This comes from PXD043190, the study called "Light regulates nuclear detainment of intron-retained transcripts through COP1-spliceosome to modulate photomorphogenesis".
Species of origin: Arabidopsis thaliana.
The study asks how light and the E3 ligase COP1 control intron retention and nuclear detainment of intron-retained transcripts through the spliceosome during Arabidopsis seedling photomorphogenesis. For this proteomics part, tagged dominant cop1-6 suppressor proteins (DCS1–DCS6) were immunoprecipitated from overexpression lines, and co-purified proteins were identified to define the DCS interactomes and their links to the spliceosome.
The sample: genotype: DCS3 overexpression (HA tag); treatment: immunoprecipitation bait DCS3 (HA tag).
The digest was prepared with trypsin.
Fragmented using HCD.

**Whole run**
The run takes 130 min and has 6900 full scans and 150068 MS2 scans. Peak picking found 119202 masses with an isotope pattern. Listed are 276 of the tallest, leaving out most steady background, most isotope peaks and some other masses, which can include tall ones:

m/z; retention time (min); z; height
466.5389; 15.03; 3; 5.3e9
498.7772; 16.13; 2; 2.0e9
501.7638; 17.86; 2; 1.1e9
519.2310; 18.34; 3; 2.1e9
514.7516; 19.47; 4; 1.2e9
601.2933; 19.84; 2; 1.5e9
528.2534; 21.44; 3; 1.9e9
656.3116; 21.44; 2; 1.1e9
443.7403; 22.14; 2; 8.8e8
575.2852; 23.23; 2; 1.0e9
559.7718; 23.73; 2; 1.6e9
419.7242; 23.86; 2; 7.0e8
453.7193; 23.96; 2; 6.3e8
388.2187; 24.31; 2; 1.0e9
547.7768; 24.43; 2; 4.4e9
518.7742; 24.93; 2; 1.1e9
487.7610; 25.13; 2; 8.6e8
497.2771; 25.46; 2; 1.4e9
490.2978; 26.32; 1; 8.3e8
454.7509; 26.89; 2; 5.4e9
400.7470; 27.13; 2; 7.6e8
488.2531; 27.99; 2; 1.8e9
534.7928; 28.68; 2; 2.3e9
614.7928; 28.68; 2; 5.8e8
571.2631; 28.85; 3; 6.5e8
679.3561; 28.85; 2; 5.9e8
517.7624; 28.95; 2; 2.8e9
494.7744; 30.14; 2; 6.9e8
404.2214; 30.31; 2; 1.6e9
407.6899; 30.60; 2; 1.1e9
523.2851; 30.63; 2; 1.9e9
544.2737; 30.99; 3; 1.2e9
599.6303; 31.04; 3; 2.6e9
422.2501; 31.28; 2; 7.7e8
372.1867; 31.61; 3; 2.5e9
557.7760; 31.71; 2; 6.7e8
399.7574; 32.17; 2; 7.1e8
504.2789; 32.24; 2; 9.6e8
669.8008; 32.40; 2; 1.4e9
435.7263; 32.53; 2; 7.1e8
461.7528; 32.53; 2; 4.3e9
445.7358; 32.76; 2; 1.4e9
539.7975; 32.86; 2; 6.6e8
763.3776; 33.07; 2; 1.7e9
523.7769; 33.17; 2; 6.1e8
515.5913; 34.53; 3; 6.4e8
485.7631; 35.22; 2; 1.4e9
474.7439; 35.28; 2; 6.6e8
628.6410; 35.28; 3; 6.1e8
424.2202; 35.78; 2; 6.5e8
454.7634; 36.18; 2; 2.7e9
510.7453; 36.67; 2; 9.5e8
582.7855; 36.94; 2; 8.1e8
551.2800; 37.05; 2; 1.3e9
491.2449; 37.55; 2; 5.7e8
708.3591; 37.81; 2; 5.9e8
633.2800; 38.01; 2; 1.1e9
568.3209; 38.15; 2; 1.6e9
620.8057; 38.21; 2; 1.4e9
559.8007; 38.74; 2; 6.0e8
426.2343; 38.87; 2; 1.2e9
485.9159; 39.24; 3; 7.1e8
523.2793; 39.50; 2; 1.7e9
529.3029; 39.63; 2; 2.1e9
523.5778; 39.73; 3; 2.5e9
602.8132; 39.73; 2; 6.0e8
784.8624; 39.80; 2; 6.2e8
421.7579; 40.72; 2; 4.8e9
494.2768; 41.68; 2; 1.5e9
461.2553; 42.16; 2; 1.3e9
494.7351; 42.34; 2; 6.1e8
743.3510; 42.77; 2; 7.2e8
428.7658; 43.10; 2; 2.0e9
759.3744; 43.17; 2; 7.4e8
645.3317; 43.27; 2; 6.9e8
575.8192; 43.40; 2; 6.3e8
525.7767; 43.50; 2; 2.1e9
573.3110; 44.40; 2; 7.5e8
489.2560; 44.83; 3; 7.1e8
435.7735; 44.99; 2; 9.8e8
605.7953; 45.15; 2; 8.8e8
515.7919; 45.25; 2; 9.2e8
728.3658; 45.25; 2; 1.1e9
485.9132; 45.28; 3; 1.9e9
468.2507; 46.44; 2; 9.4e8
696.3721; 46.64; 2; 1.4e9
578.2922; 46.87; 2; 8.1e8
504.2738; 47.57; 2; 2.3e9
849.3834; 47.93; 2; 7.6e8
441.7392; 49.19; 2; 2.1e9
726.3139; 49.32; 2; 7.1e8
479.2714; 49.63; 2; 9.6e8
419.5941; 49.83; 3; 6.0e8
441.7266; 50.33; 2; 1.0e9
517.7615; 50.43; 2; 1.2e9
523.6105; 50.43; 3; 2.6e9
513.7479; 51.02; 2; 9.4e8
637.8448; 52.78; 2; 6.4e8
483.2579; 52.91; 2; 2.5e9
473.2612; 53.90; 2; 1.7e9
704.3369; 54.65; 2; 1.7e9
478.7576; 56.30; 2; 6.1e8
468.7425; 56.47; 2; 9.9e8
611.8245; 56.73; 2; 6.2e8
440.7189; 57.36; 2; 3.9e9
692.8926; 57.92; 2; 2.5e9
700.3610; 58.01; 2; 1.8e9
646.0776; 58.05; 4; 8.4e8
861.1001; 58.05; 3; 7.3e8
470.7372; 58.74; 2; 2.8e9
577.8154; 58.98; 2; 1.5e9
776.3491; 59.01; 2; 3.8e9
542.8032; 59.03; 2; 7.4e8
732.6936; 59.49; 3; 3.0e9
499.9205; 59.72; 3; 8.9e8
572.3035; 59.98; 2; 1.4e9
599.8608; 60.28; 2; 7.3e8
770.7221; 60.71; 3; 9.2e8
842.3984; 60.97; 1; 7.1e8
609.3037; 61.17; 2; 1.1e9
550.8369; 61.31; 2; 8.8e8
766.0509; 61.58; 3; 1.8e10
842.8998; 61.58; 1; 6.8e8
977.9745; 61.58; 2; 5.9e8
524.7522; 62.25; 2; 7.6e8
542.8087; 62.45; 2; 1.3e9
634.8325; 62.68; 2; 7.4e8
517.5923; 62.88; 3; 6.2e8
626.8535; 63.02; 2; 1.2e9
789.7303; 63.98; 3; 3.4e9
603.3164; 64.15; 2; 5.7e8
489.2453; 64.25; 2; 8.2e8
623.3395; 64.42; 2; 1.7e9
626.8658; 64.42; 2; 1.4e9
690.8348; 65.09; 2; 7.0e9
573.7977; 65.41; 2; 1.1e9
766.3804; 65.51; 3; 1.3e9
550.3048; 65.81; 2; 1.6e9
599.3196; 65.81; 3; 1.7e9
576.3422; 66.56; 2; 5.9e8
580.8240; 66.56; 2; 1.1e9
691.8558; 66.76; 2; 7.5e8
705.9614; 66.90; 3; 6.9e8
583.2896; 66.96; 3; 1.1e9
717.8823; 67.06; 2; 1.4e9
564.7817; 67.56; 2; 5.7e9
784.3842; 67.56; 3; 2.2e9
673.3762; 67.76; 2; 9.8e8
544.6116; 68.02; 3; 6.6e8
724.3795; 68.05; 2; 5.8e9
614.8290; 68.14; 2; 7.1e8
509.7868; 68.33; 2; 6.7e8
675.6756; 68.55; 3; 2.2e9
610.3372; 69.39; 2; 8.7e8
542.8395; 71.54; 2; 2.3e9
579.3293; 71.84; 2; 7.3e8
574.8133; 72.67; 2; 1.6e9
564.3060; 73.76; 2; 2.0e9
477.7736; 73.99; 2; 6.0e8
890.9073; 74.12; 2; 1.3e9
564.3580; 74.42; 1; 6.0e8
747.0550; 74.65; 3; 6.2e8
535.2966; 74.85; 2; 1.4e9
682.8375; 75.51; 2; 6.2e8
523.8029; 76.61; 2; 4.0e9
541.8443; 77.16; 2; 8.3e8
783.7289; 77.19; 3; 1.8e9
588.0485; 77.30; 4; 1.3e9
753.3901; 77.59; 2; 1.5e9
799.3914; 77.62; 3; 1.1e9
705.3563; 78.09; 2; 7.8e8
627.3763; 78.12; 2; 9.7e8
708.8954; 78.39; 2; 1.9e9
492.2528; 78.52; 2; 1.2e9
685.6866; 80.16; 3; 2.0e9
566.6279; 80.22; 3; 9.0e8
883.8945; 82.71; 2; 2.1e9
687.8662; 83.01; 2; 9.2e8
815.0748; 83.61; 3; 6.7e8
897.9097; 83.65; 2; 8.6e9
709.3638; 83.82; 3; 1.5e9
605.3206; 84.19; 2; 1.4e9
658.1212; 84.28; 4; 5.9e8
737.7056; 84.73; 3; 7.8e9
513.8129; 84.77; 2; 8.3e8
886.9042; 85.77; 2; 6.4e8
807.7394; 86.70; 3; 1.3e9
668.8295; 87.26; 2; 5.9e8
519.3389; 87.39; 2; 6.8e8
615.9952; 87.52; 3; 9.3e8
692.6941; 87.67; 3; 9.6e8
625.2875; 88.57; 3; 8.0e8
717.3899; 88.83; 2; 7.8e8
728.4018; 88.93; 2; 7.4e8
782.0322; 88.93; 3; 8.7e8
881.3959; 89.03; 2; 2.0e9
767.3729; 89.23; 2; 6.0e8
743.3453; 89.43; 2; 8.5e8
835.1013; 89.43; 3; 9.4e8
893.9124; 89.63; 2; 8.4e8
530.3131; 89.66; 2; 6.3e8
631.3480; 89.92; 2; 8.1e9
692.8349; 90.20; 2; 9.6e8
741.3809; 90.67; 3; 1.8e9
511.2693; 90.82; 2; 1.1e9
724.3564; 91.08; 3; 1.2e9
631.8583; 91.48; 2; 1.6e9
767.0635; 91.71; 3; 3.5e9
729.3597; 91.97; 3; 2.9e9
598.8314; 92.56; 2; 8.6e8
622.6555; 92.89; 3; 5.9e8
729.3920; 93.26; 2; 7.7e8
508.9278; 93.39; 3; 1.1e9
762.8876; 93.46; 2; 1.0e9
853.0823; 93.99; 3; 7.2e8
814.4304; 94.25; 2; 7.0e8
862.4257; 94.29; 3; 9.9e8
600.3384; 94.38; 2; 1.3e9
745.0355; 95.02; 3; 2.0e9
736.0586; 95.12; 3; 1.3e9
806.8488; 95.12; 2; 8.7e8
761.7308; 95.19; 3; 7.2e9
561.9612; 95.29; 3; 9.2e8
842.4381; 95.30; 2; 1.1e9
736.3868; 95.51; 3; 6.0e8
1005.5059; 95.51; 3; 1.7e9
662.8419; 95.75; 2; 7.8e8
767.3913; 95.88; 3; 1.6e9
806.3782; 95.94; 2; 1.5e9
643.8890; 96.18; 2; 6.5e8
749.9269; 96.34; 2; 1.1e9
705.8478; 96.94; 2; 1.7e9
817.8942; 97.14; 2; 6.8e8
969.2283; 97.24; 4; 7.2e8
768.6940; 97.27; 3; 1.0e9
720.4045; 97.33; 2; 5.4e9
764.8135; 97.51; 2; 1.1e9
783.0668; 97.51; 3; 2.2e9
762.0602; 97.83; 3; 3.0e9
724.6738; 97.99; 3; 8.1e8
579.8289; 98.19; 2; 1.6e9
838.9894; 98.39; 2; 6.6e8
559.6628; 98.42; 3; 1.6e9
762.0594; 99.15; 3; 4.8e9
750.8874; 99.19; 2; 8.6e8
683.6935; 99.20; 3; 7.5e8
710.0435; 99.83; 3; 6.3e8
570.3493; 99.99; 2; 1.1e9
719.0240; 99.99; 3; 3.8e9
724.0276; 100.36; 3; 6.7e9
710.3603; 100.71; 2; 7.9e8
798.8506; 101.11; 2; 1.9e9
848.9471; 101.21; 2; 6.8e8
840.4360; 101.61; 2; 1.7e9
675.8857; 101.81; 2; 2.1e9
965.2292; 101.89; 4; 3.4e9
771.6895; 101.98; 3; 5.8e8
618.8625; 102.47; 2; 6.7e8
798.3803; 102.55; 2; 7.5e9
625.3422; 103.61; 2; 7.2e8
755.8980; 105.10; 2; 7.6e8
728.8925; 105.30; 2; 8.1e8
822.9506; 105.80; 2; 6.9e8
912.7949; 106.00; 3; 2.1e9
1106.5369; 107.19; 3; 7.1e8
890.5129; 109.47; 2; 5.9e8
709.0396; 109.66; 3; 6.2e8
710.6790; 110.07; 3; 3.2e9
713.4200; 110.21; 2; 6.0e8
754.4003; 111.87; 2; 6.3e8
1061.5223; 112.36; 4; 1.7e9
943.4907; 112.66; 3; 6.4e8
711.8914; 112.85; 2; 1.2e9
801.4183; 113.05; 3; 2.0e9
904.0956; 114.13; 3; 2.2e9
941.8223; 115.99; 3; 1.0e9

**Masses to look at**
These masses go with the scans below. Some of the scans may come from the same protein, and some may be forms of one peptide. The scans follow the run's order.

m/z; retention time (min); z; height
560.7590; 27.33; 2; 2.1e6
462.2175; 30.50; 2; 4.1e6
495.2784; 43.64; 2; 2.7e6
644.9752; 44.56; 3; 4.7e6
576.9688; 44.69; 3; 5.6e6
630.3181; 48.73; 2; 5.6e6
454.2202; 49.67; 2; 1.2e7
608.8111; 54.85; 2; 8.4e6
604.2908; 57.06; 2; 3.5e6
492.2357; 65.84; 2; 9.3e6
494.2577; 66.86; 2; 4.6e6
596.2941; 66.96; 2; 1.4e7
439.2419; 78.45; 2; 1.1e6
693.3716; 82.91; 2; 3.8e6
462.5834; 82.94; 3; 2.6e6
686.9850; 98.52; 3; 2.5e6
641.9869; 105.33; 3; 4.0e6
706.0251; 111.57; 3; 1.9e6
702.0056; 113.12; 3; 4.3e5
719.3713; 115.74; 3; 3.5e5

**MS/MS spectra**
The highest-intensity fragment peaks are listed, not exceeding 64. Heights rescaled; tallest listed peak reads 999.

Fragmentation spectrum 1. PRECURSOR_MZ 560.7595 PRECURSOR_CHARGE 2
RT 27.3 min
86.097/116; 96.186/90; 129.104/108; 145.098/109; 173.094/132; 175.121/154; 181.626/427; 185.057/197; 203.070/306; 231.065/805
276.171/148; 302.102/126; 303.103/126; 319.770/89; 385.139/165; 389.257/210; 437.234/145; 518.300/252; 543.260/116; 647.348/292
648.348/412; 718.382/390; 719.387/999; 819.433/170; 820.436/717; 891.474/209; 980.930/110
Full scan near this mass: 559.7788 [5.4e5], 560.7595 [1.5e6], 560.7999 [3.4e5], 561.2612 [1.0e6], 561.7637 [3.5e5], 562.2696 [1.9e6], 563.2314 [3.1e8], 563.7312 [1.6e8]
Identified fragments: [(231.065, "b(2)"), (718.382, "y(6)"), (203.070, "a(2)"), (647.348, "y(5)"), (518.300, "y(4)"), (389.257, "y(3)"), (819.433, "y(7)"), (385.139, "b(4)-H2O"), (175.121, "y(1)"), (276.171, "y(2)"), (173.094, "int. AT"), (302.102, "b(3)"), (86.097, "imm. L/I"), (145.098, "int. AT-CO")]
Match: DDATAEEITR - 0.99
Source protein: Phosphatidylserine decarboxylase proenzyme 2 (PSD2, A0A7G2F3P2)

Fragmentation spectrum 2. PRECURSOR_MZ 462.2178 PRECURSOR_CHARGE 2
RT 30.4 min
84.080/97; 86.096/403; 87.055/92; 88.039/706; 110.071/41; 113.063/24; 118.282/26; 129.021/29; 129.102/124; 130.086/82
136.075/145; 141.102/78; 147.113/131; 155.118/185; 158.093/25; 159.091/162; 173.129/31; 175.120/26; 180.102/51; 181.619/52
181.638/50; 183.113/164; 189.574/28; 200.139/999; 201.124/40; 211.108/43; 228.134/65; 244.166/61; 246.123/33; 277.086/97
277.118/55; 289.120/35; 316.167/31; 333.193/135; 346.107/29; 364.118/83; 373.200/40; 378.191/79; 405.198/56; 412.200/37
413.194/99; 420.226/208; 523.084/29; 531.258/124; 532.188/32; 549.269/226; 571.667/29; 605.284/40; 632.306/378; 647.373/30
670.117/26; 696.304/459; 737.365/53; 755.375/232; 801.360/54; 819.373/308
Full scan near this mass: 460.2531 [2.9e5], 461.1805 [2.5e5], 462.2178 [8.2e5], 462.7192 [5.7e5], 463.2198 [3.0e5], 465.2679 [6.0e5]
Identified fragments: [(200.139, "a(2)"), (696.304, "y(5)"), (86.096, "imm. L/I"), (632.306, "y(5)-CH4SO"), (549.269, "y(4)"), (420.226, "y(3)"), (159.091, "imm. W"), (333.193, "y(2)"), (147.113, "y(1)"), (531.258, "y(4)-H2O"), (129.102, "y(1)-H2O"), (84.080, "imm. K-NH3"), (277.086, "int. M[Oxidation]E"), (87.055, "a(1)"), (364.118, "int. M[Oxidation]ES"), (130.086, "y(1)-NH3"), (228.134, "b(2)"), (405.198, "y(6)^2"), (211.108, "b(2)-NH3"), (373.200, "y(6)-CH4SO^2"), (316.167, "y(2)-NH3"), (346.107, "int. M[Oxidation]ES-H2O")]
Match: NIM[Oxidation]ESWK - 0.99
Source protein: P-loop containing nucleoside triphosphate hydrolases superfamily protein (MEE13.8, F4K1G7)

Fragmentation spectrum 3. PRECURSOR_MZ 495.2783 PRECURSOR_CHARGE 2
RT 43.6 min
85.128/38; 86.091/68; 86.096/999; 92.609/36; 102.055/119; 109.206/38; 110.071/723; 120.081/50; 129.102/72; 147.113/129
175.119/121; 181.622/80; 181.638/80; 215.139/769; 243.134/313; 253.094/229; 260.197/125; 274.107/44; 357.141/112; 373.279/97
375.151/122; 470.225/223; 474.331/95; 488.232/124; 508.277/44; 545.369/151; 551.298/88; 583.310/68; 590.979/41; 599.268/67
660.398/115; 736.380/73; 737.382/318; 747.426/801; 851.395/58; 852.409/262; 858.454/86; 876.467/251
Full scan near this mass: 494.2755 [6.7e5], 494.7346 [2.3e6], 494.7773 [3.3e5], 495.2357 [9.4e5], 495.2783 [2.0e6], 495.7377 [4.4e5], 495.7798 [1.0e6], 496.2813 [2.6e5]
Identified fragments: [(86.096, "imm. L/I"), (747.426, "y(7)"), (215.139, "a(2)"), (243.134, "b(2)"), (876.467, "y(8)"), (545.369, "y(5)"), (147.113, "y(1)"), (260.197, "y(2)"), (375.151, "int. SDAT"), (102.055, "imm. E"), (660.398, "y(6)"), (373.279, "y(3)"), (474.331, "y(4)"), (858.454, "y(8)-H2O"), (129.102, "y(1)-H2O"), (599.268, "b(6)-H2O")]
Match: LESDATLLK - 0.99
Source protein: Phosphatidylserine decarboxylase proenzyme 2 (PSD2, A0A7G2F3P2)

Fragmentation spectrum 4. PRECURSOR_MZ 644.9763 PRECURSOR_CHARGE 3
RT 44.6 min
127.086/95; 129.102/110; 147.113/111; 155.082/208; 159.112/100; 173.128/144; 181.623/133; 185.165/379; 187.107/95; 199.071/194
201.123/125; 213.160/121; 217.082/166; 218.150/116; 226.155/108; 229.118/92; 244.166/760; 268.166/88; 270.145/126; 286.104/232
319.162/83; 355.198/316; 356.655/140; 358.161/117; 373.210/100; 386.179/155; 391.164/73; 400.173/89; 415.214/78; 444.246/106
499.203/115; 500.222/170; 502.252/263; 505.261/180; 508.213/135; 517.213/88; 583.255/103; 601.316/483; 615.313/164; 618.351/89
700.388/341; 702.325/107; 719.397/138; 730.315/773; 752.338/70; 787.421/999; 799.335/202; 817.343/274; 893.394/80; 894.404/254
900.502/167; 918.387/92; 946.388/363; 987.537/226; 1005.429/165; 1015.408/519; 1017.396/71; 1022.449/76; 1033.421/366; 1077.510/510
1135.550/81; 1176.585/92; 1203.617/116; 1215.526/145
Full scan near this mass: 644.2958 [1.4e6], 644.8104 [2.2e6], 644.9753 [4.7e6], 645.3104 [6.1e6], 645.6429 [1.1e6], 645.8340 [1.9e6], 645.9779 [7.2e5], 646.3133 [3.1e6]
Identified fragments: [(787.421, "y(7)"), (730.315, "b(6)"), (244.166, "y(2)"), (1015.408, "b(9)-H2O"), (601.316, "y(5)"), (1033.421, "b(9)"), (946.388, "b(8)"), (700.388, "y(6)"), (355.198, "y(3)-H2O"), (817.343, "b(7)"), (502.252, "y(4)"), (987.537, "y(9)"), (799.335, "b(7)-H2O"), (199.071, "int. ES-H2O"), (500.222, "b(4)"), (900.502, "y(8)"), (217.082, "int. ES"), (1005.429, "a(9)"), (386.179, "b(3)"), (1215.526, "b(11)-H2O"), (173.128, "int. SL-CO"), (356.655, "b(6)-H2O^2"), (508.213, "b(9)-H2O^2"), (201.123, "int. SL"), (358.161, "int. VEE"), (1203.617, "y(11)"), (147.113, "y(1)"), (129.102, "y(1)-H2O"), (226.155, "y(2)-H2O"), (583.255, "b(5)-H2O"), (373.210, "y(3)"), (187.107, "y(3)^2"), (229.118, "int. VE"), (918.387, "a(8)"), (400.173, "b(7)-H2O^2"), (517.213, "b(9)^2")]
Match: RNDNTESESLSVVEEPK - 0.99
Source protein: P-loop containing nucleoside triphosphate hydrolases superfamily protein (MEE13.8, F4K1G7)

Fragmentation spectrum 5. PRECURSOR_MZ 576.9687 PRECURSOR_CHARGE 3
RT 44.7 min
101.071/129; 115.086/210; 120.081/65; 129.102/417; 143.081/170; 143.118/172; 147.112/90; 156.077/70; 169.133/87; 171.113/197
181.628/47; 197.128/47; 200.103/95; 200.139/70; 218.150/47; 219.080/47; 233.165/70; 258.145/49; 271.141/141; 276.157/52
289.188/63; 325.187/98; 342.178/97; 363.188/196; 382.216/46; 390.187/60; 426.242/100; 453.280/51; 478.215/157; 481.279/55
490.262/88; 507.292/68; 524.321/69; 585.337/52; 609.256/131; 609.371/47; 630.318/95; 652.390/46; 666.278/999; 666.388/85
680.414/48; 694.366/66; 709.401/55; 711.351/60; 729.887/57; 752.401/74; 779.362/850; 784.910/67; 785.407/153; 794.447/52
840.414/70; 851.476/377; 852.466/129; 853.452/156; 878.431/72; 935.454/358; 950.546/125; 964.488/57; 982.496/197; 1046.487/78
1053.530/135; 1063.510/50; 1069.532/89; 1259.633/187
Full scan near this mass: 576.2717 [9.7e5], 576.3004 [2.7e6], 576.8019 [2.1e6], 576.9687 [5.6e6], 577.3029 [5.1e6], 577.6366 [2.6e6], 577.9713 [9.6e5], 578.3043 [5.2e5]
Identified fragments: [(666.278, "y(6)"), (779.362, "y(7)"), (129.102, "y(1)-H2O"), (851.476, "b(9)"), (935.454, "y(9)"), (115.086, "a(2)"), (171.113, "int. LG"), (363.188, "y(3)"), (1259.633, "y(12)"), (143.118, "int. LG-CO"), (143.081, "b(2)"), (478.215, "y(4)"), (785.407, "y(15)-NH3^2"), (271.141, "b(3)"), (609.256, "y(5)"), (101.071, "imm. Q"), (950.546, "b(10)"), (426.242, "b(9)^2"), (325.187, "b(7)-NH3^2"), (342.178, "b(4)"), (630.318, "y(12)^2"), (200.103, "int. AQ"), (147.112, "y(1)"), (169.133, "int. PV-CO"), (1046.487, "y(10)-NH3"), (878.431, "y(8)"), (200.139, "int. AK"), (784.910, "y(15)-H2O^2"), (694.366, "y(13)^2"), (390.187, "y(7)^2"), (729.887, "y(14)^2"), (481.279, "int. PVQGV"), (794.447, "b(8)"), (276.157, "y(2)"), (453.280, "int. KPVQ"), (1063.510, "y(10)"), (258.145, "y(2)-H2O"), (197.128, "int. PV")]
Match: AAQAKPVQGVLGMDSEK - 0.99
Source protein: P-loop containing nucleoside triphosphate hydrolases superfamily protein (MEE13.8, F4K1G7)

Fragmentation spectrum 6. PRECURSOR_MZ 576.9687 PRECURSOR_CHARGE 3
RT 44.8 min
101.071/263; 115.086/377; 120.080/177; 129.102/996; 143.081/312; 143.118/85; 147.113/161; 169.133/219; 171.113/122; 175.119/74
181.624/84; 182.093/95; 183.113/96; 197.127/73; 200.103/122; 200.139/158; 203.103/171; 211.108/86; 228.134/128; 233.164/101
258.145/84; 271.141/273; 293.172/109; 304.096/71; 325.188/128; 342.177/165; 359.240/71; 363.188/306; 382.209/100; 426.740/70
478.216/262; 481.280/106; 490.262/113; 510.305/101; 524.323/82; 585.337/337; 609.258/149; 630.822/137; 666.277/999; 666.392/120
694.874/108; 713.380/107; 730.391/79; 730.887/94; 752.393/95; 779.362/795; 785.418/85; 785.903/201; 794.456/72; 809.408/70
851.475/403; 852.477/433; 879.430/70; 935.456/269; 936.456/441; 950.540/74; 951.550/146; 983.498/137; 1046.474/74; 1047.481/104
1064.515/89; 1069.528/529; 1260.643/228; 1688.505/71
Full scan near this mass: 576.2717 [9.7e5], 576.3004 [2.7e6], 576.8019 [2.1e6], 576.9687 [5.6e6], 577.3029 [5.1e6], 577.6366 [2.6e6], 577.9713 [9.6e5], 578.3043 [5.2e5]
Same precursor as scan 5 and at about the same time. Recurring here: that scan's b(10), y(1), y(3), y(4), y(5), y(6), y(7) and y(9).
Identified fragments: [(666.277, "y(6)"), (129.102, "y(1)-H2O"), (779.362, "y(7)"), (852.477, "b(9) M+1"), (851.475, "b(9)"), (115.086, "a(2)"), (143.081, "b(2)"), (363.188, "y(3)"), (271.141, "b(3)"), (935.456, "y(9)"), (101.071, "imm. Q"), (478.216, "y(4)"), (169.133, "int. PV-CO"), (342.177, "b(4)"), (147.113, "y(1)"), (200.139, "int. AK"), (609.258, "y(5)"), (228.134, "int. VQ"), (325.188, "b(7)-NH3^2"), (171.113, "int. LG"), (200.103, "int. AQ"), (666.392, "b(7)"), (481.280, "int. PVQGV"), (382.209, "int. PVQG"), (143.118, "int. LG-CO"), (258.145, "y(2)-H2O"), (1046.474, "y(10)-NH3"), (950.540, "b(10)"), (197.127, "int. PV"), (794.456, "b(8)"), (304.096, "int. GMD")]
Match: AAQAKPVQGVLGMDSEK - 0.99
Source protein: P-loop containing nucleoside triphosphate hydrolases superfamily protein (MEE13.8, F4K1G7)

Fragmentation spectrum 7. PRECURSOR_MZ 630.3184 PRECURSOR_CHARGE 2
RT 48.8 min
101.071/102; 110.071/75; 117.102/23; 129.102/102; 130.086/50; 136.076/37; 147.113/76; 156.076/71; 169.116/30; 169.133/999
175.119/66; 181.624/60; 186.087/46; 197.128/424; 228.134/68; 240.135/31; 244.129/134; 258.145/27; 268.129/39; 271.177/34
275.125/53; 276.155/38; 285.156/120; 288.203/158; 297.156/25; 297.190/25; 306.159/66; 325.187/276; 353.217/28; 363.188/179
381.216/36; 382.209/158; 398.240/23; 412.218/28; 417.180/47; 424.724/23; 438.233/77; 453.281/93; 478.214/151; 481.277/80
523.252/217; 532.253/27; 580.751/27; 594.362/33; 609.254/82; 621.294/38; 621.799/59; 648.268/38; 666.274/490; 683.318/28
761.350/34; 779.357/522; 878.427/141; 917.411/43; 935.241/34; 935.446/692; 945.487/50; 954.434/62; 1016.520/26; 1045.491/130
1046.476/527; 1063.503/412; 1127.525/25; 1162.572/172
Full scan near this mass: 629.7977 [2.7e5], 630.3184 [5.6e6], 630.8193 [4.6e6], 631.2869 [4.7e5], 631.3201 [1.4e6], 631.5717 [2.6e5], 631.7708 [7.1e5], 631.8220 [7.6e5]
Against scan 5, the neutral mass is about 469.26 Da lighter. The peaks in common include that scan's y(3), y(4), y(5), y(6), y(7), y(8), y(9) and y(10). Shifted by that mass: that scan's b(8) to 325.187 (b(3) here), b(9) to 382.209 (b(4) here), b(10) to 481.277 (b(5) here).
Identified fragments: [(169.133, "a(2)"), (935.446, "y(9)"), (1046.476, "y(10)-NH3"), (779.357, "y(7)"), (666.274, "y(6)"), (197.128, "b(2)"), (1063.503, "y(10)"), (325.187, "b(3)"), (523.252, "y(10)-H2O^2"), (363.188, "y(3)"), (1162.572, "y(11)"), (382.209, "b(4)"), (478.214, "y(4)"), (878.427, "y(8)"), (1045.491, "y(10)-H2O"), (285.156, "int. VQG"), (129.102, "y(1)-H2O"), (101.071, "imm. Q"), (453.281, "a(5)"), (609.254, "y(5)"), (481.277, "b(5)"), (147.113, "y(1)"), (228.134, "int. VQ"), (621.799, "p-NH3^2"), (130.086, "y(1)-NH3"), (417.180, "int. LGMD"), (186.087, "int. QG"), (648.268, "y(6)-H2O"), (276.155, "y(2)"), (761.350, "y(7)-H2O"), (594.362, "b(6)"), (532.253, "y(10)^2"), (258.145, "y(2)-H2O"), (297.190, "a(3)"), (398.240, "int. QGVL")]
Match: PVQGVLGMDSEK - 0.99
Source protein: P-loop containing nucleoside triphosphate hydrolases superfamily protein (MEE13.8, F4K1G7)

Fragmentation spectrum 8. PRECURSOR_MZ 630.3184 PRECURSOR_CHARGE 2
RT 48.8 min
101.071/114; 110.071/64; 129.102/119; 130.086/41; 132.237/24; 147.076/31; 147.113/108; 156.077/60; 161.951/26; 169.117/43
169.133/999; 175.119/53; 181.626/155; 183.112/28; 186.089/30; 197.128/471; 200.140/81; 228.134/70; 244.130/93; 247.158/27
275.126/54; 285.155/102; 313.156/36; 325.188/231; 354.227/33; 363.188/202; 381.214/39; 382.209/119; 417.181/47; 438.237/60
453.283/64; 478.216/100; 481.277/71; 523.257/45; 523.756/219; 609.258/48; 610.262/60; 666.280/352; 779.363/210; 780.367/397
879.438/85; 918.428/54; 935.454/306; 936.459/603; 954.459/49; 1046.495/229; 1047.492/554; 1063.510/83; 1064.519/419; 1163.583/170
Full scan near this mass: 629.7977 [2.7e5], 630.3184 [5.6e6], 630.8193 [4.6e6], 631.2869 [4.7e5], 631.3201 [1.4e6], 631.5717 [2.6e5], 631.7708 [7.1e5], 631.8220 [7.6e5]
The same precursor as scan 7 and at about the same time. The peaks in common include scan 7's y(1), y(3), y(4), y(5), y(6), y(7), y(9) and y(10).
Identified fragments: [(169.133, "a(2)"), (197.128, "b(2)"), (666.280, "y(6)"), (935.454, "y(9)"), (325.188, "b(3)"), (1046.495, "y(10)-NH3"), (779.363, "y(7)"), (363.188, "y(3)"), (382.209, "b(4)"), (129.102, "y(1)-H2O"), (101.071, "imm. Q"), (147.113, "y(1)"), (285.155, "int. VQG"), (478.216, "y(4)"), (879.438, "b(9)-H2O"), (1063.510, "y(10)"), (200.140, "int. VQ-CO"), (481.277, "b(5)"), (228.134, "int. VQ"), (453.283, "a(5)"), (918.428, "y(9)-NH3"), (609.258, "y(5)"), (417.181, "int. LGMD"), (523.257, "y(10)-H2O^2"), (130.086, "y(1)-NH3"), (186.089, "int. QG")]
Match: PVQGVLGMDSEK - 0.99
Source protein: P-loop containing nucleoside triphosphate hydrolases superfamily protein (MEE13.8, F4K1G7)

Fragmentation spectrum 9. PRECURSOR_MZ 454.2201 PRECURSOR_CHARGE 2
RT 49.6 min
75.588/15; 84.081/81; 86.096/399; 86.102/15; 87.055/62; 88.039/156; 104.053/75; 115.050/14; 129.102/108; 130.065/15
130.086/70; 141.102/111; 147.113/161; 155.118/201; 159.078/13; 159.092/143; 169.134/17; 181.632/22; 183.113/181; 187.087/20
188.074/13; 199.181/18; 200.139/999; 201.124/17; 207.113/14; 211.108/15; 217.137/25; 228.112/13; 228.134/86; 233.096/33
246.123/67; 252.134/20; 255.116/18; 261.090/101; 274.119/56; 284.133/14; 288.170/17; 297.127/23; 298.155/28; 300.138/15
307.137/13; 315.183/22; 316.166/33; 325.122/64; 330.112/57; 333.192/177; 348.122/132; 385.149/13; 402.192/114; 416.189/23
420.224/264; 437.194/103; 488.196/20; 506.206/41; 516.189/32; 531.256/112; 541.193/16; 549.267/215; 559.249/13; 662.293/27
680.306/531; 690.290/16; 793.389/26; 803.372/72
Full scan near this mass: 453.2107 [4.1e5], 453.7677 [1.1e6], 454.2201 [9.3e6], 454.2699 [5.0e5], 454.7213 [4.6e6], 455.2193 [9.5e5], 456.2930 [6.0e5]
Against scan 2, the neutral mass is about 16.00 Da lighter. Shared peaks include that scan's b(2), y(1), y(2), y(3) and y(4). Shifted by that mass: that scan's y(5) to 680.306.
Identified fragments: [(200.139, "a(2)"), (680.306, "y(5)"), (86.096, "imm. L/I"), (420.224, "y(3)"), (549.267, "y(4)"), (333.192, "y(2)"), (147.113, "y(1)"), (159.092, "imm. W"), (348.122, "int. MES"), (531.256, "y(4)-H2O"), (129.102, "y(1)-H2O"), (261.090, "int. ME"), (228.134, "b(2)"), (84.081, "imm. K-NH3"), (104.053, "imm. M"), (130.086, "y(1)-NH3"), (246.123, "int. SW-CO"), (87.055, "a(1)"), (330.112, "int. MES-H2O"), (274.119, "int. SW"), (316.166, "y(2)-NH3"), (233.096, "int. ME-CO"), (662.293, "y(5)-H2O"), (793.389, "y(6)"), (315.183, "y(2)-H2O"), (211.108, "b(2)-NH3")]
Match: NIMESWK - 0.99
Source protein: P-loop containing nucleoside triphosphate hydrolases superfamily protein (MEE13.8, F4K1G7)

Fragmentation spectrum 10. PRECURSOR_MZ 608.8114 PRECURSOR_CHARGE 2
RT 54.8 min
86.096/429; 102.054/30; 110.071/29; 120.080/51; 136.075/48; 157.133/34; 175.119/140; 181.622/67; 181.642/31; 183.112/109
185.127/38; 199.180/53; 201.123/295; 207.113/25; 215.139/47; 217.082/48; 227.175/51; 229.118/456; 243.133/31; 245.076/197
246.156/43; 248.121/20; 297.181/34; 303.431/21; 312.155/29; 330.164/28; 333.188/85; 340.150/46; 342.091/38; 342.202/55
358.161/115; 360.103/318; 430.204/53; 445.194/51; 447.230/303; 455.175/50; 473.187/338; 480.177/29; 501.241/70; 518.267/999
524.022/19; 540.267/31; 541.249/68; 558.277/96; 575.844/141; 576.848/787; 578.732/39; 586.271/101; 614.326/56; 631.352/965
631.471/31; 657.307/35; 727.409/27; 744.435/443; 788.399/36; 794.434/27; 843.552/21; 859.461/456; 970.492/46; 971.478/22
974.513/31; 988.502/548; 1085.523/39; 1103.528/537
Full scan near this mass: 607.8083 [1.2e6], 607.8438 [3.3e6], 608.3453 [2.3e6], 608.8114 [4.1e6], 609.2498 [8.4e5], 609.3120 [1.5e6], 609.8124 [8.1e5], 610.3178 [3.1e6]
Identified fragments: [(518.267, "y(5)"), (631.352, "y(6)"), (988.502, "y(9)"), (1103.528, "y(10)"), (229.118, "b(2)"), (859.461, "y(8)"), (744.435, "y(7)"), (86.096, "imm. L/I"), (473.187, "b(4)"), (360.103, "int. DED"), (447.230, "y(4)"), (201.123, "a(2)"), (245.076, "int. DE"), (175.119, "y(1)"), (358.161, "b(3)"), (586.271, "b(5)"), (558.277, "a(5)"), (333.188, "y(3)"), (501.241, "y(5)-NH3"), (614.326, "y(6)-NH3"), (342.202, "int. DLL"), (199.180, "int. LL-CO"), (430.204, "y(4)-NH3"), (445.194, "a(4)"), (227.175, "int. LL"), (455.175, "b(4)-H2O"), (217.082, "int. DE-CO"), (970.492, "y(9)-H2O"), (340.150, "b(3)-H2O"), (246.156, "y(2)"), (1085.523, "y(10)-H2O"), (185.127, "int. LA"), (342.091, "int. DED-H2O"), (157.133, "int. LA-CO"), (102.054, "imm. E"), (330.164, "a(3)"), (727.409, "y(7)-NH3")]
Match: IDEDLLANSAR - 0.99
Source protein: Phosphatidylserine decarboxylase proenzyme 2 (PSD2, A0A7G2F3P2)

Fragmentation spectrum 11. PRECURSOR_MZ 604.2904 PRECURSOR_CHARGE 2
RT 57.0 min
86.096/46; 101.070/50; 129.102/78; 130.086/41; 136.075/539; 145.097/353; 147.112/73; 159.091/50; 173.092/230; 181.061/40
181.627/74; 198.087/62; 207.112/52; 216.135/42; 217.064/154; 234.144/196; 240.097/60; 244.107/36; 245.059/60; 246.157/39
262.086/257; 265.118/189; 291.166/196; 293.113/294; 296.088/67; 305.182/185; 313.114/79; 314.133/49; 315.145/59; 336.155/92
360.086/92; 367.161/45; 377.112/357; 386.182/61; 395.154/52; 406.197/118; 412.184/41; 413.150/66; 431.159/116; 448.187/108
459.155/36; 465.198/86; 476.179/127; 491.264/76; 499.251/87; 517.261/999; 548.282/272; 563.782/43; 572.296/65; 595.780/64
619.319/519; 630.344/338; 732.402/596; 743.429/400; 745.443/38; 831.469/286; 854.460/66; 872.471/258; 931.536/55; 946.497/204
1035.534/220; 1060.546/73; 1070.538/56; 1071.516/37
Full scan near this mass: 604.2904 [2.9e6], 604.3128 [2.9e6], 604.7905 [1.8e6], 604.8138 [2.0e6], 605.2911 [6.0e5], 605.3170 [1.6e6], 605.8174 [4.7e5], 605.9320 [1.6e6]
Identified fragments: [(732.402, "y(7)"), (619.319, "y(6)"), (377.112, "b(3)"), (831.469, "y(8)"), (548.282, "y(5)"), (262.086, "b(2)"), (946.497, "y(9)"), (234.144, "y(2)"), (305.182, "y(3)"), (476.179, "b(4)"), (448.187, "a(4)"), (360.086, "b(3)-NH3"), (313.114, "b(3)-CH4SO"), (129.102, "y(1)-H2O"), (491.264, "y(4)"), (1060.546, "y(10)"), (147.112, "y(1)"), (572.296, "p-CH4SO^2"), (595.780, "p-NH3^2"), (198.087, "b(2)-CH4SO"), (386.182, "int. AGWA"), (245.059, "b(2)-NH3"), (315.145, "int. AGW"), (159.091, "imm. W"), (86.096, "imm. L/I"), (216.135, "y(2)-H2O"), (130.086, "y(1)-NH3"), (412.184, "b(4)-CH4SO"), (459.155, "b(4)-NH3")]
Match: M[Oxidation]NDVIAGWASK - 0.99
Source protein: P-loop containing nucleoside triphosphate hydrolases superfamily protein (MEE13.8, F4K1G7)

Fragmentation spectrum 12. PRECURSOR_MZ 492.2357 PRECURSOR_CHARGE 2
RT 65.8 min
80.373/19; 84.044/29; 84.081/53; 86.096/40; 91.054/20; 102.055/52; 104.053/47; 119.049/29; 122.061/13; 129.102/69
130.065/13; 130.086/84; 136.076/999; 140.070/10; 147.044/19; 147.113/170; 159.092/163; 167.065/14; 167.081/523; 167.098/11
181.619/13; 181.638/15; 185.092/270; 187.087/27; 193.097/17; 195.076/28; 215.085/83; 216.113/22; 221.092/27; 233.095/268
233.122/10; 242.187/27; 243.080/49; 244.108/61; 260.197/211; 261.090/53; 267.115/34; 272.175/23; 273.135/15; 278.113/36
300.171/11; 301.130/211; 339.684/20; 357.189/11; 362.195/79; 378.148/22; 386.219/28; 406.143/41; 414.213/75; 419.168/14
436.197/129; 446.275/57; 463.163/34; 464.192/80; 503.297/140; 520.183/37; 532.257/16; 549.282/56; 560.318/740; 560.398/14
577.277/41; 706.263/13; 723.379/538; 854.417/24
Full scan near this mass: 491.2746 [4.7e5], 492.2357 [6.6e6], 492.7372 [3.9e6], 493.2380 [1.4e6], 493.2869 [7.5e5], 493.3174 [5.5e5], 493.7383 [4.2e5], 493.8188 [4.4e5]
Identified fragments: [(136.076, "imm. Y"), (560.318, "y(5)"), (723.379, "y(6)"), (233.095, "a(2)"), (260.197, "y(2)"), (301.130, "int. GGW"), (147.113, "y(1)"), (159.092, "imm. W"), (503.297, "y(4)"), (130.086, "y(1)-NH3"), (464.192, "int. YGGW"), (362.195, "y(6)^2"), (414.213, "int. GGWL"), (129.102, "y(1)-H2O"), (244.108, "int. GW"), (446.275, "y(3)"), (84.081, "imm. K-NH3"), (261.090, "b(2)"), (102.055, "a(1)"), (243.080, "b(2)-H2O"), (104.053, "imm. M"), (406.143, "b(3)-H2O"), (86.096, "imm. L/I"), (520.183, "b(5)-H2O"), (278.113, "int. YGG"), (463.163, "b(4)-H2O"), (84.044, "imm. E-H2O"), (242.187, "y(2)-H2O"), (221.092, "int. YG"), (854.417, "y(7)"), (272.175, "int. WL-CO"), (216.113, "int. GW-CO"), (193.097, "int. YG-CO"), (706.263, "b(6)-H2O"), (300.171, "int. WL"), (357.189, "int. GWL")]
Match: EMYGGWLK - 0.99
Source protein: P-loop containing nucleoside triphosphate hydrolases superfamily protein (MEE13.8, F4K1G7)

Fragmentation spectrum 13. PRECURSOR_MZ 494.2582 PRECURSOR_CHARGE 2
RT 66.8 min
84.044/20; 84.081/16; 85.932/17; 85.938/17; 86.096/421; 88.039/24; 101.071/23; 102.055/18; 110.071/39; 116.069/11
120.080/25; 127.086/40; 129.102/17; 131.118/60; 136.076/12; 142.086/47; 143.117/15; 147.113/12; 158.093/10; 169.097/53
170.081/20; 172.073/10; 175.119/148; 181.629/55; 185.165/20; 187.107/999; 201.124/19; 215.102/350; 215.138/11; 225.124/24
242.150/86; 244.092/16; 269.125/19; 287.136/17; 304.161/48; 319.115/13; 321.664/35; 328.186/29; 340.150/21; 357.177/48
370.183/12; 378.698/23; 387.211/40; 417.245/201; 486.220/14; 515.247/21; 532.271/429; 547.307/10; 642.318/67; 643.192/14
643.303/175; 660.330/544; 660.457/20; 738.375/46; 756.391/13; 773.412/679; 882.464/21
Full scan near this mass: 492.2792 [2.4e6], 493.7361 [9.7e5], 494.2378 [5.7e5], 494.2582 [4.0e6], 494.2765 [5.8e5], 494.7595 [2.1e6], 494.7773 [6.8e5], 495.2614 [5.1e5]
Identified fragments: [(187.107, "a(2)"), (773.412, "y(6)"), (660.330, "y(5)"), (532.271, "y(4)"), (86.096, "imm. L/I"), (215.102, "b(2)"), (417.245, "y(3)"), (643.303, "y(5)-NH3"), (175.119, "y(1)"), (242.150, "int. LQ"), (642.318, "y(5)-H2O"), (304.161, "y(2)"), (357.177, "int. LQD"), (387.211, "y(6)^2"), (321.664, "y(5)-H2O^2"), (328.186, "b(3)"), (88.039, "a(1)"), (101.071, "imm. Q"), (378.698, "y(6)-NH3^2"), (515.247, "y(4)-NH3"), (84.044, "imm. E-H2O"), (102.055, "imm. E"), (287.136, "y(2)-NH3"), (244.092, "int. QD"), (486.220, "int. QDLE"), (756.391, "y(6)-NH3"), (158.093, "y(1)-NH3")]
Match: DVLQDLER - 0.99
Source protein: P-loop containing nucleoside triphosphate hydrolases superfamily protein (MEE13.8, F4K1G7)

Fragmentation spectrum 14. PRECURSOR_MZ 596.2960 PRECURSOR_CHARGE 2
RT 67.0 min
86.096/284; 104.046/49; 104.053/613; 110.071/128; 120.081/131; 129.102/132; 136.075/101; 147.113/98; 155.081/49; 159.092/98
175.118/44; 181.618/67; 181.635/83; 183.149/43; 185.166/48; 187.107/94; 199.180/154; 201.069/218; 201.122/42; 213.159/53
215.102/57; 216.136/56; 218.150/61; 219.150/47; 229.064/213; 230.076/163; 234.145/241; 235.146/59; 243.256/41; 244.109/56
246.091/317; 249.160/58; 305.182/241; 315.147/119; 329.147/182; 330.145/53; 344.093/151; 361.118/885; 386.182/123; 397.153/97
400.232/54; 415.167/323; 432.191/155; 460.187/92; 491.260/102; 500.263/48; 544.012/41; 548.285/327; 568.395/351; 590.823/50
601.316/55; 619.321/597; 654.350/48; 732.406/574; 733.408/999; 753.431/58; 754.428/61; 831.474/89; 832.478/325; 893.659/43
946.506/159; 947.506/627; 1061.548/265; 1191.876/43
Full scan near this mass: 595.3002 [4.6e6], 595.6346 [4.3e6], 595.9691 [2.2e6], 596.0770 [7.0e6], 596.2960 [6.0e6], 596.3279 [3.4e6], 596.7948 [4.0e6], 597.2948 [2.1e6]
Against scan 11, the neutral mass is about 15.99 Da lighter. Shared peaks include scan 11's y(2), y(3), y(4), y(5), y(6), y(7), y(8) and y(9). Moved by the same mass: scan 11's b(2) to 246.091, b(3) to 361.118, b(4) to 460.187.
Identified fragments: [(361.118, "b(3)"), (104.053, "imm. M"), (619.321, "y(6)"), (732.406, "y(7)"), (548.285, "y(5)"), (246.091, "b(2)"), (86.096, "imm. L/I"), (305.182, "y(3)"), (234.145, "y(2)"), (229.064, "b(2)-NH3"), (329.147, "int. NDV"), (230.076, "int. ND"), (946.506, "y(9)"), (432.191, "a(4)"), (344.093, "b(3)-NH3"), (129.102, "y(1)-H2O"), (386.182, "int. AGWA"), (315.147, "int. AGW"), (491.260, "y(4)"), (159.092, "imm. W"), (147.113, "y(1)"), (187.107, "int. DV-CO"), (460.187, "b(4)"), (831.474, "y(8)"), (215.102, "int. DV"), (216.136, "y(2)-H2O"), (244.109, "int. GW"), (601.316, "y(6)-H2O"), (213.159, "int. VI"), (185.166, "int. VI-CO")]
Match: MNDVIAGWASK - 0.99
Source protein: P-loop containing nucleoside triphosphate hydrolases superfamily protein (MEE13.8, F4K1G7)

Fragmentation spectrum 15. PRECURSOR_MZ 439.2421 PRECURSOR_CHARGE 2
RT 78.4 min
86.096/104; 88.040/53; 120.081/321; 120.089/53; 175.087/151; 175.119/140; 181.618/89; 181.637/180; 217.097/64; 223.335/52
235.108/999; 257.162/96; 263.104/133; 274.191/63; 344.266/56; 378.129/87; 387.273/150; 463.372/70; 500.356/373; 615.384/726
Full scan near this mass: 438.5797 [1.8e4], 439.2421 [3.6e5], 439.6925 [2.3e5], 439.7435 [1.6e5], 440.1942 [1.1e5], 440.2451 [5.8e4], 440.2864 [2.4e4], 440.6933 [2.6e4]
Identified fragments: [(235.108, "a(2)"), (615.384, "y(5)"), (500.356, "y(4)"), (120.081, "imm. F"), (387.273, "y(3)"), (175.119, "y(1)"), (263.104, "b(2)"), (86.096, "imm. L/I"), (257.162, "y(2)-NH3"), (378.129, "b(3)"), (274.191, "y(2)"), (88.040, "a(1)")]
Match: DFDLIVR - 0.99
Source protein: Phosphatidylserine decarboxylase proenzyme 2 (PSD2, A0A7G2F3P2)

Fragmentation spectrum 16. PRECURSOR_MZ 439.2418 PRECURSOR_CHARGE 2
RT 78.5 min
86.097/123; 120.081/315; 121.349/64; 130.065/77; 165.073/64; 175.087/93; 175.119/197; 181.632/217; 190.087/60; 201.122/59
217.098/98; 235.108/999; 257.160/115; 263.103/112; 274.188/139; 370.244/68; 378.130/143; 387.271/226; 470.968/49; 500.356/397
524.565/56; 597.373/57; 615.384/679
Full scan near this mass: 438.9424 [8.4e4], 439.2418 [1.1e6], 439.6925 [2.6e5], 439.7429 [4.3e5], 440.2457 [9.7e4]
Same precursor as scan 15 and at about the same time. The peaks in common include that scan's b(2), b(3), y(1), y(2), y(3), y(4) and y(5).
Identified fragments: [(235.108, "a(2)"), (615.384, "y(5)"), (500.356, "y(4)"), (120.081, "imm. F"), (387.271, "y(3)"), (175.119, "y(1)"), (378.130, "b(3)"), (274.188, "y(2)"), (86.097, "imm. L/I"), (257.160, "y(2)-NH3"), (263.103, "b(2)"), (370.244, "y(3)-NH3"), (597.373, "y(5)-H2O")]
Match: DFDLIVR - 0.99
Source protein: Phosphatidylserine decarboxylase proenzyme 2 (PSD2, A0A7G2F3P2)

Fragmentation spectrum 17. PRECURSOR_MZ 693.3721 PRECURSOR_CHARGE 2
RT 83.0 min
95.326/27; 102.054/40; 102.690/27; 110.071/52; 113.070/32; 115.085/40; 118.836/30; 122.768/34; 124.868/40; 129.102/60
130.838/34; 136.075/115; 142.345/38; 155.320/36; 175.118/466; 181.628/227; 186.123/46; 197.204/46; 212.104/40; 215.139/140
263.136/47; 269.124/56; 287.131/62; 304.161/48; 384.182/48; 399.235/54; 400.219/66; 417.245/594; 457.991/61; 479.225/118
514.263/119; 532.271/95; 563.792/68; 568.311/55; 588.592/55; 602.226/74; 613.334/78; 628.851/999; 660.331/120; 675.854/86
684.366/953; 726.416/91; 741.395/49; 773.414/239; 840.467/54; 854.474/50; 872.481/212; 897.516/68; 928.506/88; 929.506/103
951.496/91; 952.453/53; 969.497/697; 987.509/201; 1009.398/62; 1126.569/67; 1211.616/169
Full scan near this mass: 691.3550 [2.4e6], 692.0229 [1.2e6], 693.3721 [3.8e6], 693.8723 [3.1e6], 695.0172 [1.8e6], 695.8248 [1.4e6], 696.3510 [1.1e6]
Against scan 13, this peptide measures about 398.23 Da heavier. Recurring here: scan 13's y(1), y(2), y(3), y(4), y(5) and y(6). Shifted by that mass: that scan's b(2) to 613.334 (b(5) here), b(3) to 726.416 (b(6) here).
Identified fragments: [(628.851, "y(10)^2"), (684.366, "p-H2O^2"), (969.497, "b(8)"), (417.245, "y(3)"), (175.118, "y(1)"), (773.414, "y(6)"), (872.481, "y(7)"), (987.509, "y(8)"), (1211.616, "b(10)"), (215.139, "a(2)"), (660.331, "y(5)"), (514.263, "b(4)"), (532.271, "y(4)"), (726.416, "b(6)"), (951.496, "b(8)-H2O"), (613.334, "b(5)"), (563.792, "y(9)-NH3^2"), (400.219, "y(3)-NH3"), (287.131, "y(2)-NH3"), (399.235, "b(3)"), (854.474, "b(7)"), (304.161, "y(2)"), (102.054, "a(1)")]
Match: ELRDVLQDLER - 0.99
Source protein: P-loop containing nucleoside triphosphate hydrolases superfamily protein (MEE13.8, F4K1G7)

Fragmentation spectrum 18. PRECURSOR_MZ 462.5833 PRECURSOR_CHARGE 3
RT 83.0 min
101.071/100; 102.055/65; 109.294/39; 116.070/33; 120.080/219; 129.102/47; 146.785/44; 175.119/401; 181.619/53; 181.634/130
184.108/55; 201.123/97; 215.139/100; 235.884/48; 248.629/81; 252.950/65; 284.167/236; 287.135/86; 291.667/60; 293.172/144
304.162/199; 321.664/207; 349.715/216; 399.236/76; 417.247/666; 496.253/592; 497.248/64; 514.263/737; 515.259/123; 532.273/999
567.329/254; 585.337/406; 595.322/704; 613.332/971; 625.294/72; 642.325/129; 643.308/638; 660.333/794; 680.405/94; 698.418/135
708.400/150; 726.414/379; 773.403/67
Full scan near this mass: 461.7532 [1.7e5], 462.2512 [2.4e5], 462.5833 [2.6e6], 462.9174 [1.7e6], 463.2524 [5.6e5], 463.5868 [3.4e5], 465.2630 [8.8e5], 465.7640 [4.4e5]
The same neutral mass as scan 17, in a different charge state and at about the same time. Shared peaks include scan 17's b(4), b(5), b(6), y(1), y(2), y(3), y(4) and y(5).
Identified fragments: [(532.273, "y(4)"), (613.332, "b(5)"), (660.333, "y(5)"), (514.263, "b(4)"), (595.322, "b(5)-H2O"), (417.247, "y(3)"), (643.308, "y(5)-NH3"), (496.253, "b(4)-H2O"), (585.337, "a(5)"), (175.119, "y(1)"), (726.414, "b(6)"), (321.664, "y(5)-H2O^2"), (304.162, "y(2)"), (708.400, "b(6)-H2O"), (698.418, "a(6)"), (642.325, "y(5)-H2O"), (215.139, "a(2)"), (101.071, "imm. Q"), (287.135, "y(2)-NH3"), (248.629, "b(4)-H2O^2"), (399.236, "b(3)"), (102.055, "a(1)")]
Match: ELRDVLQDLER - 0.99
Source protein: P-loop containing nucleoside triphosphate hydrolases superfamily protein (MEE13.8, F4K1G7)

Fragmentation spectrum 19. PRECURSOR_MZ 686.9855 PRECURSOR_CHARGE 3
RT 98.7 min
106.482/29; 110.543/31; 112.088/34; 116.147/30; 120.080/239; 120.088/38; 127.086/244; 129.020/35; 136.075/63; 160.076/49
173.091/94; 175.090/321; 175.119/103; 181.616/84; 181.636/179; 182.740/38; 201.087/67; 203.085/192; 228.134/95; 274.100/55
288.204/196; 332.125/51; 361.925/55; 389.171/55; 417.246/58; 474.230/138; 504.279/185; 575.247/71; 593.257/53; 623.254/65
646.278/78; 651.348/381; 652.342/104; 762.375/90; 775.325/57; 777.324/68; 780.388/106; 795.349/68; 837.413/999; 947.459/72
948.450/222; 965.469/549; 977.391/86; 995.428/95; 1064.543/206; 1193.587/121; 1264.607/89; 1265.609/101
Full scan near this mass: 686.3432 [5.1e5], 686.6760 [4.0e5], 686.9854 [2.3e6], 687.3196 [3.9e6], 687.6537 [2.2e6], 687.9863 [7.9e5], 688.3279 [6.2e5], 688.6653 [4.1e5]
Identified fragments: [(837.413, "y(7)"), (965.469, "y(8)"), (651.348, "y(5)"), (175.090, "a(2)"), (120.080, "imm. F"), (948.450, "y(8)-NH3"), (1064.543, "y(9)"), (288.204, "y(2)"), (203.085, "b(2)"), (504.279, "y(4)"), (474.230, "y(8)-H2O^2"), (1193.587, "y(10)"), (780.388, "y(6)"), (175.119, "y(1)"), (1265.609, "y(11) M+1"), (995.428, "b(10)"), (228.134, "int. VQ"), (173.091, "int. AT"), (762.375, "y(6)-H2O"), (1264.607, "y(11)"), (977.391, "b(10)-H2O"), (947.459, "y(8)-H2O"), (777.324, "b(8)-H2O"), (795.349, "b(8)"), (201.087, "int. AE"), (623.254, "b(6)"), (417.246, "y(3)"), (112.088, "imm. R-NH3")]
Match: AMASDFATAEVQGEFSELR - 0.99
Source protein: P-loop containing nucleoside triphosphate hydrolases superfamily protein (MEE13.8, F4K1G7)

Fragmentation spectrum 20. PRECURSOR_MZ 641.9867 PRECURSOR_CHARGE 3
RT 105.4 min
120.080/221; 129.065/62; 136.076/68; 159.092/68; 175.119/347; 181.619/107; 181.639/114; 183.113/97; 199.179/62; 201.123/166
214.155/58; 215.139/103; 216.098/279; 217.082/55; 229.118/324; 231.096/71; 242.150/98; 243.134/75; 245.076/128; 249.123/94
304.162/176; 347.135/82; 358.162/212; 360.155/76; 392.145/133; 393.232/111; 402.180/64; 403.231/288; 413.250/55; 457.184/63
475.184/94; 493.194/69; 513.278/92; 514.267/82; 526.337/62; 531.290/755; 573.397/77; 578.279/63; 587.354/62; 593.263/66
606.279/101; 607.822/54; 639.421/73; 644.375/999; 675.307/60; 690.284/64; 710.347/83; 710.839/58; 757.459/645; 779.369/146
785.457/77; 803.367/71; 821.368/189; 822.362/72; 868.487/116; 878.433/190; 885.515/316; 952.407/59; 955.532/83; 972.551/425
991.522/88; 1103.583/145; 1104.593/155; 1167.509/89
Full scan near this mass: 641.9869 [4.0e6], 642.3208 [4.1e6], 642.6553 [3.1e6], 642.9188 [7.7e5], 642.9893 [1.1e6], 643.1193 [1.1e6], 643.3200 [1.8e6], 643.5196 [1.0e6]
Identified fragments: [(644.375, "y(5)"), (531.290, "y(4)"), (757.459, "y(6)"), (972.551, "y(8)"), (175.119, "y(1)"), (229.118, "b(2)"), (885.515, "y(7)"), (403.231, "y(3)"), (216.098, "int. SQ"), (120.080, "imm. F"), (358.162, "b(3)"), (821.368, "b(7)"), (304.162, "y(2)"), (201.123, "a(2)"), (1104.593, "y(9) M+1"), (1103.583, "y(9)"), (392.145, "int. DEF"), (245.076, "int. DE"), (868.487, "y(7)-NH3"), (606.279, "b(5)"), (242.150, "int. QL"), (249.123, "int. FT"), (513.278, "y(4)-H2O"), (1167.509, "b(10)"), (514.267, "y(4)-NH3"), (493.194, "int. DEFT"), (952.407, "b(8)"), (214.155, "int. QL-CO"), (217.082, "int. DE-CO")]
Match: IDEFTSQMSQLLQVER - 0.99
Source protein: P-loop containing nucleoside triphosphate hydrolases superfamily protein (MEE13.8, F4K1G7)

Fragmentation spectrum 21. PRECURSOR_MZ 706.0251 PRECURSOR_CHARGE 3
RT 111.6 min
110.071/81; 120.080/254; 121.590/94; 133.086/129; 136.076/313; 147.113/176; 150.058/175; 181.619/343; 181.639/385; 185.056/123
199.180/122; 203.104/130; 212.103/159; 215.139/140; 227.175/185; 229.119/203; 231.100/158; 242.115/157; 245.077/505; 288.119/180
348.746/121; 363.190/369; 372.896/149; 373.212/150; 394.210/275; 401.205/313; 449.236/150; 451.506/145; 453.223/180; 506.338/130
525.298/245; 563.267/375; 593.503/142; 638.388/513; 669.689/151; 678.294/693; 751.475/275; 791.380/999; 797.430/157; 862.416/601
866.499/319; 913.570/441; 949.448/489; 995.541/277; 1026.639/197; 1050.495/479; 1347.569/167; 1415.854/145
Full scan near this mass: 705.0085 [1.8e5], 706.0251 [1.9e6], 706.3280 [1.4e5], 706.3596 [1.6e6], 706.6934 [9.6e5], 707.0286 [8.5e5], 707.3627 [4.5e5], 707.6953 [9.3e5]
Identified fragments: [(791.380, "y(7)"), (678.294, "y(6)"), (862.416, "y(8)"), (638.388, "b(6)"), (245.077, "int. DE"), (949.448, "y(9)"), (1050.495, "y(10)"), (563.267, "y(5)"), (363.190, "y(3)"), (866.499, "b(8)"), (995.541, "b(9)"), (394.210, "b(4)-H2O"), (751.475, "b(7)"), (229.119, "int. LD"), (227.175, "int. IL"), (288.119, "int. AES"), (147.113, "y(1)"), (212.103, "b(2)"), (199.180, "int. IL-CO")]
Match: NPSILLLDEATSALDAESEK - 0.99
Source protein: Phosphatidylserine decarboxylase proenzyme 2 (PSD2, A0A7G2F3P2) (or a close relative)

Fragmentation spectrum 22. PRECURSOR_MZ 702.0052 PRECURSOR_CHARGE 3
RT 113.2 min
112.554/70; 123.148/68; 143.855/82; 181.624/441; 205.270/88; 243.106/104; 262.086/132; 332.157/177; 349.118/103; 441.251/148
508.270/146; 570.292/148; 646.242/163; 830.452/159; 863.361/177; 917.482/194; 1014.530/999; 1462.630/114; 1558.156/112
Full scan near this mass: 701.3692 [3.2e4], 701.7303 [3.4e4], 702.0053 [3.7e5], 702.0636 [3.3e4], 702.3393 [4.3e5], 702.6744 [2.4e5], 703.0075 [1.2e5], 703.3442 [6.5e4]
Identified fragments: [(1014.530, "y(8)"), (917.482, "y(7)"), (863.361, "b(8)"), (646.242, "b(6)-H2O"), (830.452, "y(6)"), (570.292, "y(4)"), (441.251, "y(3)"), (262.086, "b(2)"), (349.118, "b(3)")]
Match: M[Oxidation]NSVESAQNIPSFLEFFK - 0.90
Source protein: Phosphatidylserine decarboxylase proenzyme 2 (PSD2, A0A7G2F3P2)

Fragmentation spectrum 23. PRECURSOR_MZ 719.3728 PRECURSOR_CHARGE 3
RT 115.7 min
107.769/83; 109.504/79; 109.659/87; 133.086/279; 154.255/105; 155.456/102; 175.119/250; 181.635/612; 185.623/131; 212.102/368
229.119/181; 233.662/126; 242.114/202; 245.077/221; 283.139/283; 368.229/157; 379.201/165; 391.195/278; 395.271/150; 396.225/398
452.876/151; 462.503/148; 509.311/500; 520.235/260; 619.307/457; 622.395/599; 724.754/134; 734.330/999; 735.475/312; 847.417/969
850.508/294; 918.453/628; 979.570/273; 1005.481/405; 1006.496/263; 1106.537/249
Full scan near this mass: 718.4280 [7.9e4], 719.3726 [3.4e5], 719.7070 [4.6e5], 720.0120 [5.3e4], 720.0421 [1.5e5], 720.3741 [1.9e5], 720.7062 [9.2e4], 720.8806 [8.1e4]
Identified fragments: [(734.330, "y(6)"), (847.417, "y(7)"), (918.453, "y(8)"), (622.395, "b(6)"), (509.311, "b(5)"), (619.307, "y(5)"), (1005.481, "y(9)"), (396.225, "b(4)"), (212.102, "b(2)"), (735.475, "b(7)"), (850.508, "b(8)"), (283.139, "b(3)"), (391.195, "y(3)"), (520.235, "y(4)"), (175.119, "y(1)"), (1106.537, "y(10)"), (245.077, "int. DE"), (229.119, "int. LD"), (379.201, "b(4)-NH3"), (368.229, "a(4)")]
Match: NPAILLLDEATSALDVESER - 0.99
Source protein: Phosphatidylserine decarboxylase proenzyme 2 (PSD2, A0A7G2F3P2)

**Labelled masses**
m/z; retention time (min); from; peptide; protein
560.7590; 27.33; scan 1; DDATAEEITR; PSD2
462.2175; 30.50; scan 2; NIM[Oxidation]ESWK; MEE13.8
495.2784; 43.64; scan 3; LESDATLLK; PSD2
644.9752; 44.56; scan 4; RNDNTESESLSVVEEPK; MEE13.8
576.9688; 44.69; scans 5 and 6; AAQAKPVQGVLGMDSEK; MEE13.8
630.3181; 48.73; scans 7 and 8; PVQGVLGMDSEK; MEE13.8
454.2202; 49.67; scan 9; NIMESWK; MEE13.8
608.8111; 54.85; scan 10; IDEDLLANSAR; PSD2
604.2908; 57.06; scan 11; M[Oxidation]NDVIAGWASK; MEE13.8
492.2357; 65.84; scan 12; EMYGGWLK; MEE13.8
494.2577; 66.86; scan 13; DVLQDLER; MEE13.8
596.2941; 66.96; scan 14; MNDVIAGWASK; MEE13.8
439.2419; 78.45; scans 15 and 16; DFDLIVR; PSD2
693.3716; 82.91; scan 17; ELRDVLQDLER; MEE13.8
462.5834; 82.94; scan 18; ELRDVLQDLER; MEE13.8
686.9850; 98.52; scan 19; AMASDFATAEVQGEFSELR; MEE13.8
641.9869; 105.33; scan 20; IDEFTSQMSQLLQVER; MEE13.8
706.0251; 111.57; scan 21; NPSILLLDEATSALDAESEK; PSD2 (or a close relative)
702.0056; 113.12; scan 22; M[Oxidation]NSVESAQNIPSFLEFFK; PSD2
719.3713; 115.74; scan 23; NPAILLLDEATSALDVESER; PSD2

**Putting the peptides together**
- Scans 1, 3, 10, 15, 16, 21, 22 and 23: 7 peptides of Phosphatidylserine decarboxylase proenzyme 2 (PSD2, A0A7G2F3P2). These scans cover residues 462-471, 517-536, 775-783, 1010-1016, 1146-1165, 1593-1610 and 1814-1824 of its 2192 residues. 1 of the peptides could also come from a close relative.
- Scans 2, 4, 5, 6, 7, 8, 9, 11, 12, 13, 14, 17, 18, 19 and 20: 10 peptides of P-loop containing nucleoside triphosphate hydrolases superfamily protein (MEE13.8, F4K1G7). These scans cover residues 81-97, 133-151, 198-208, 210-216, 240-256, 264-279 and 737-755 of its 961 residues.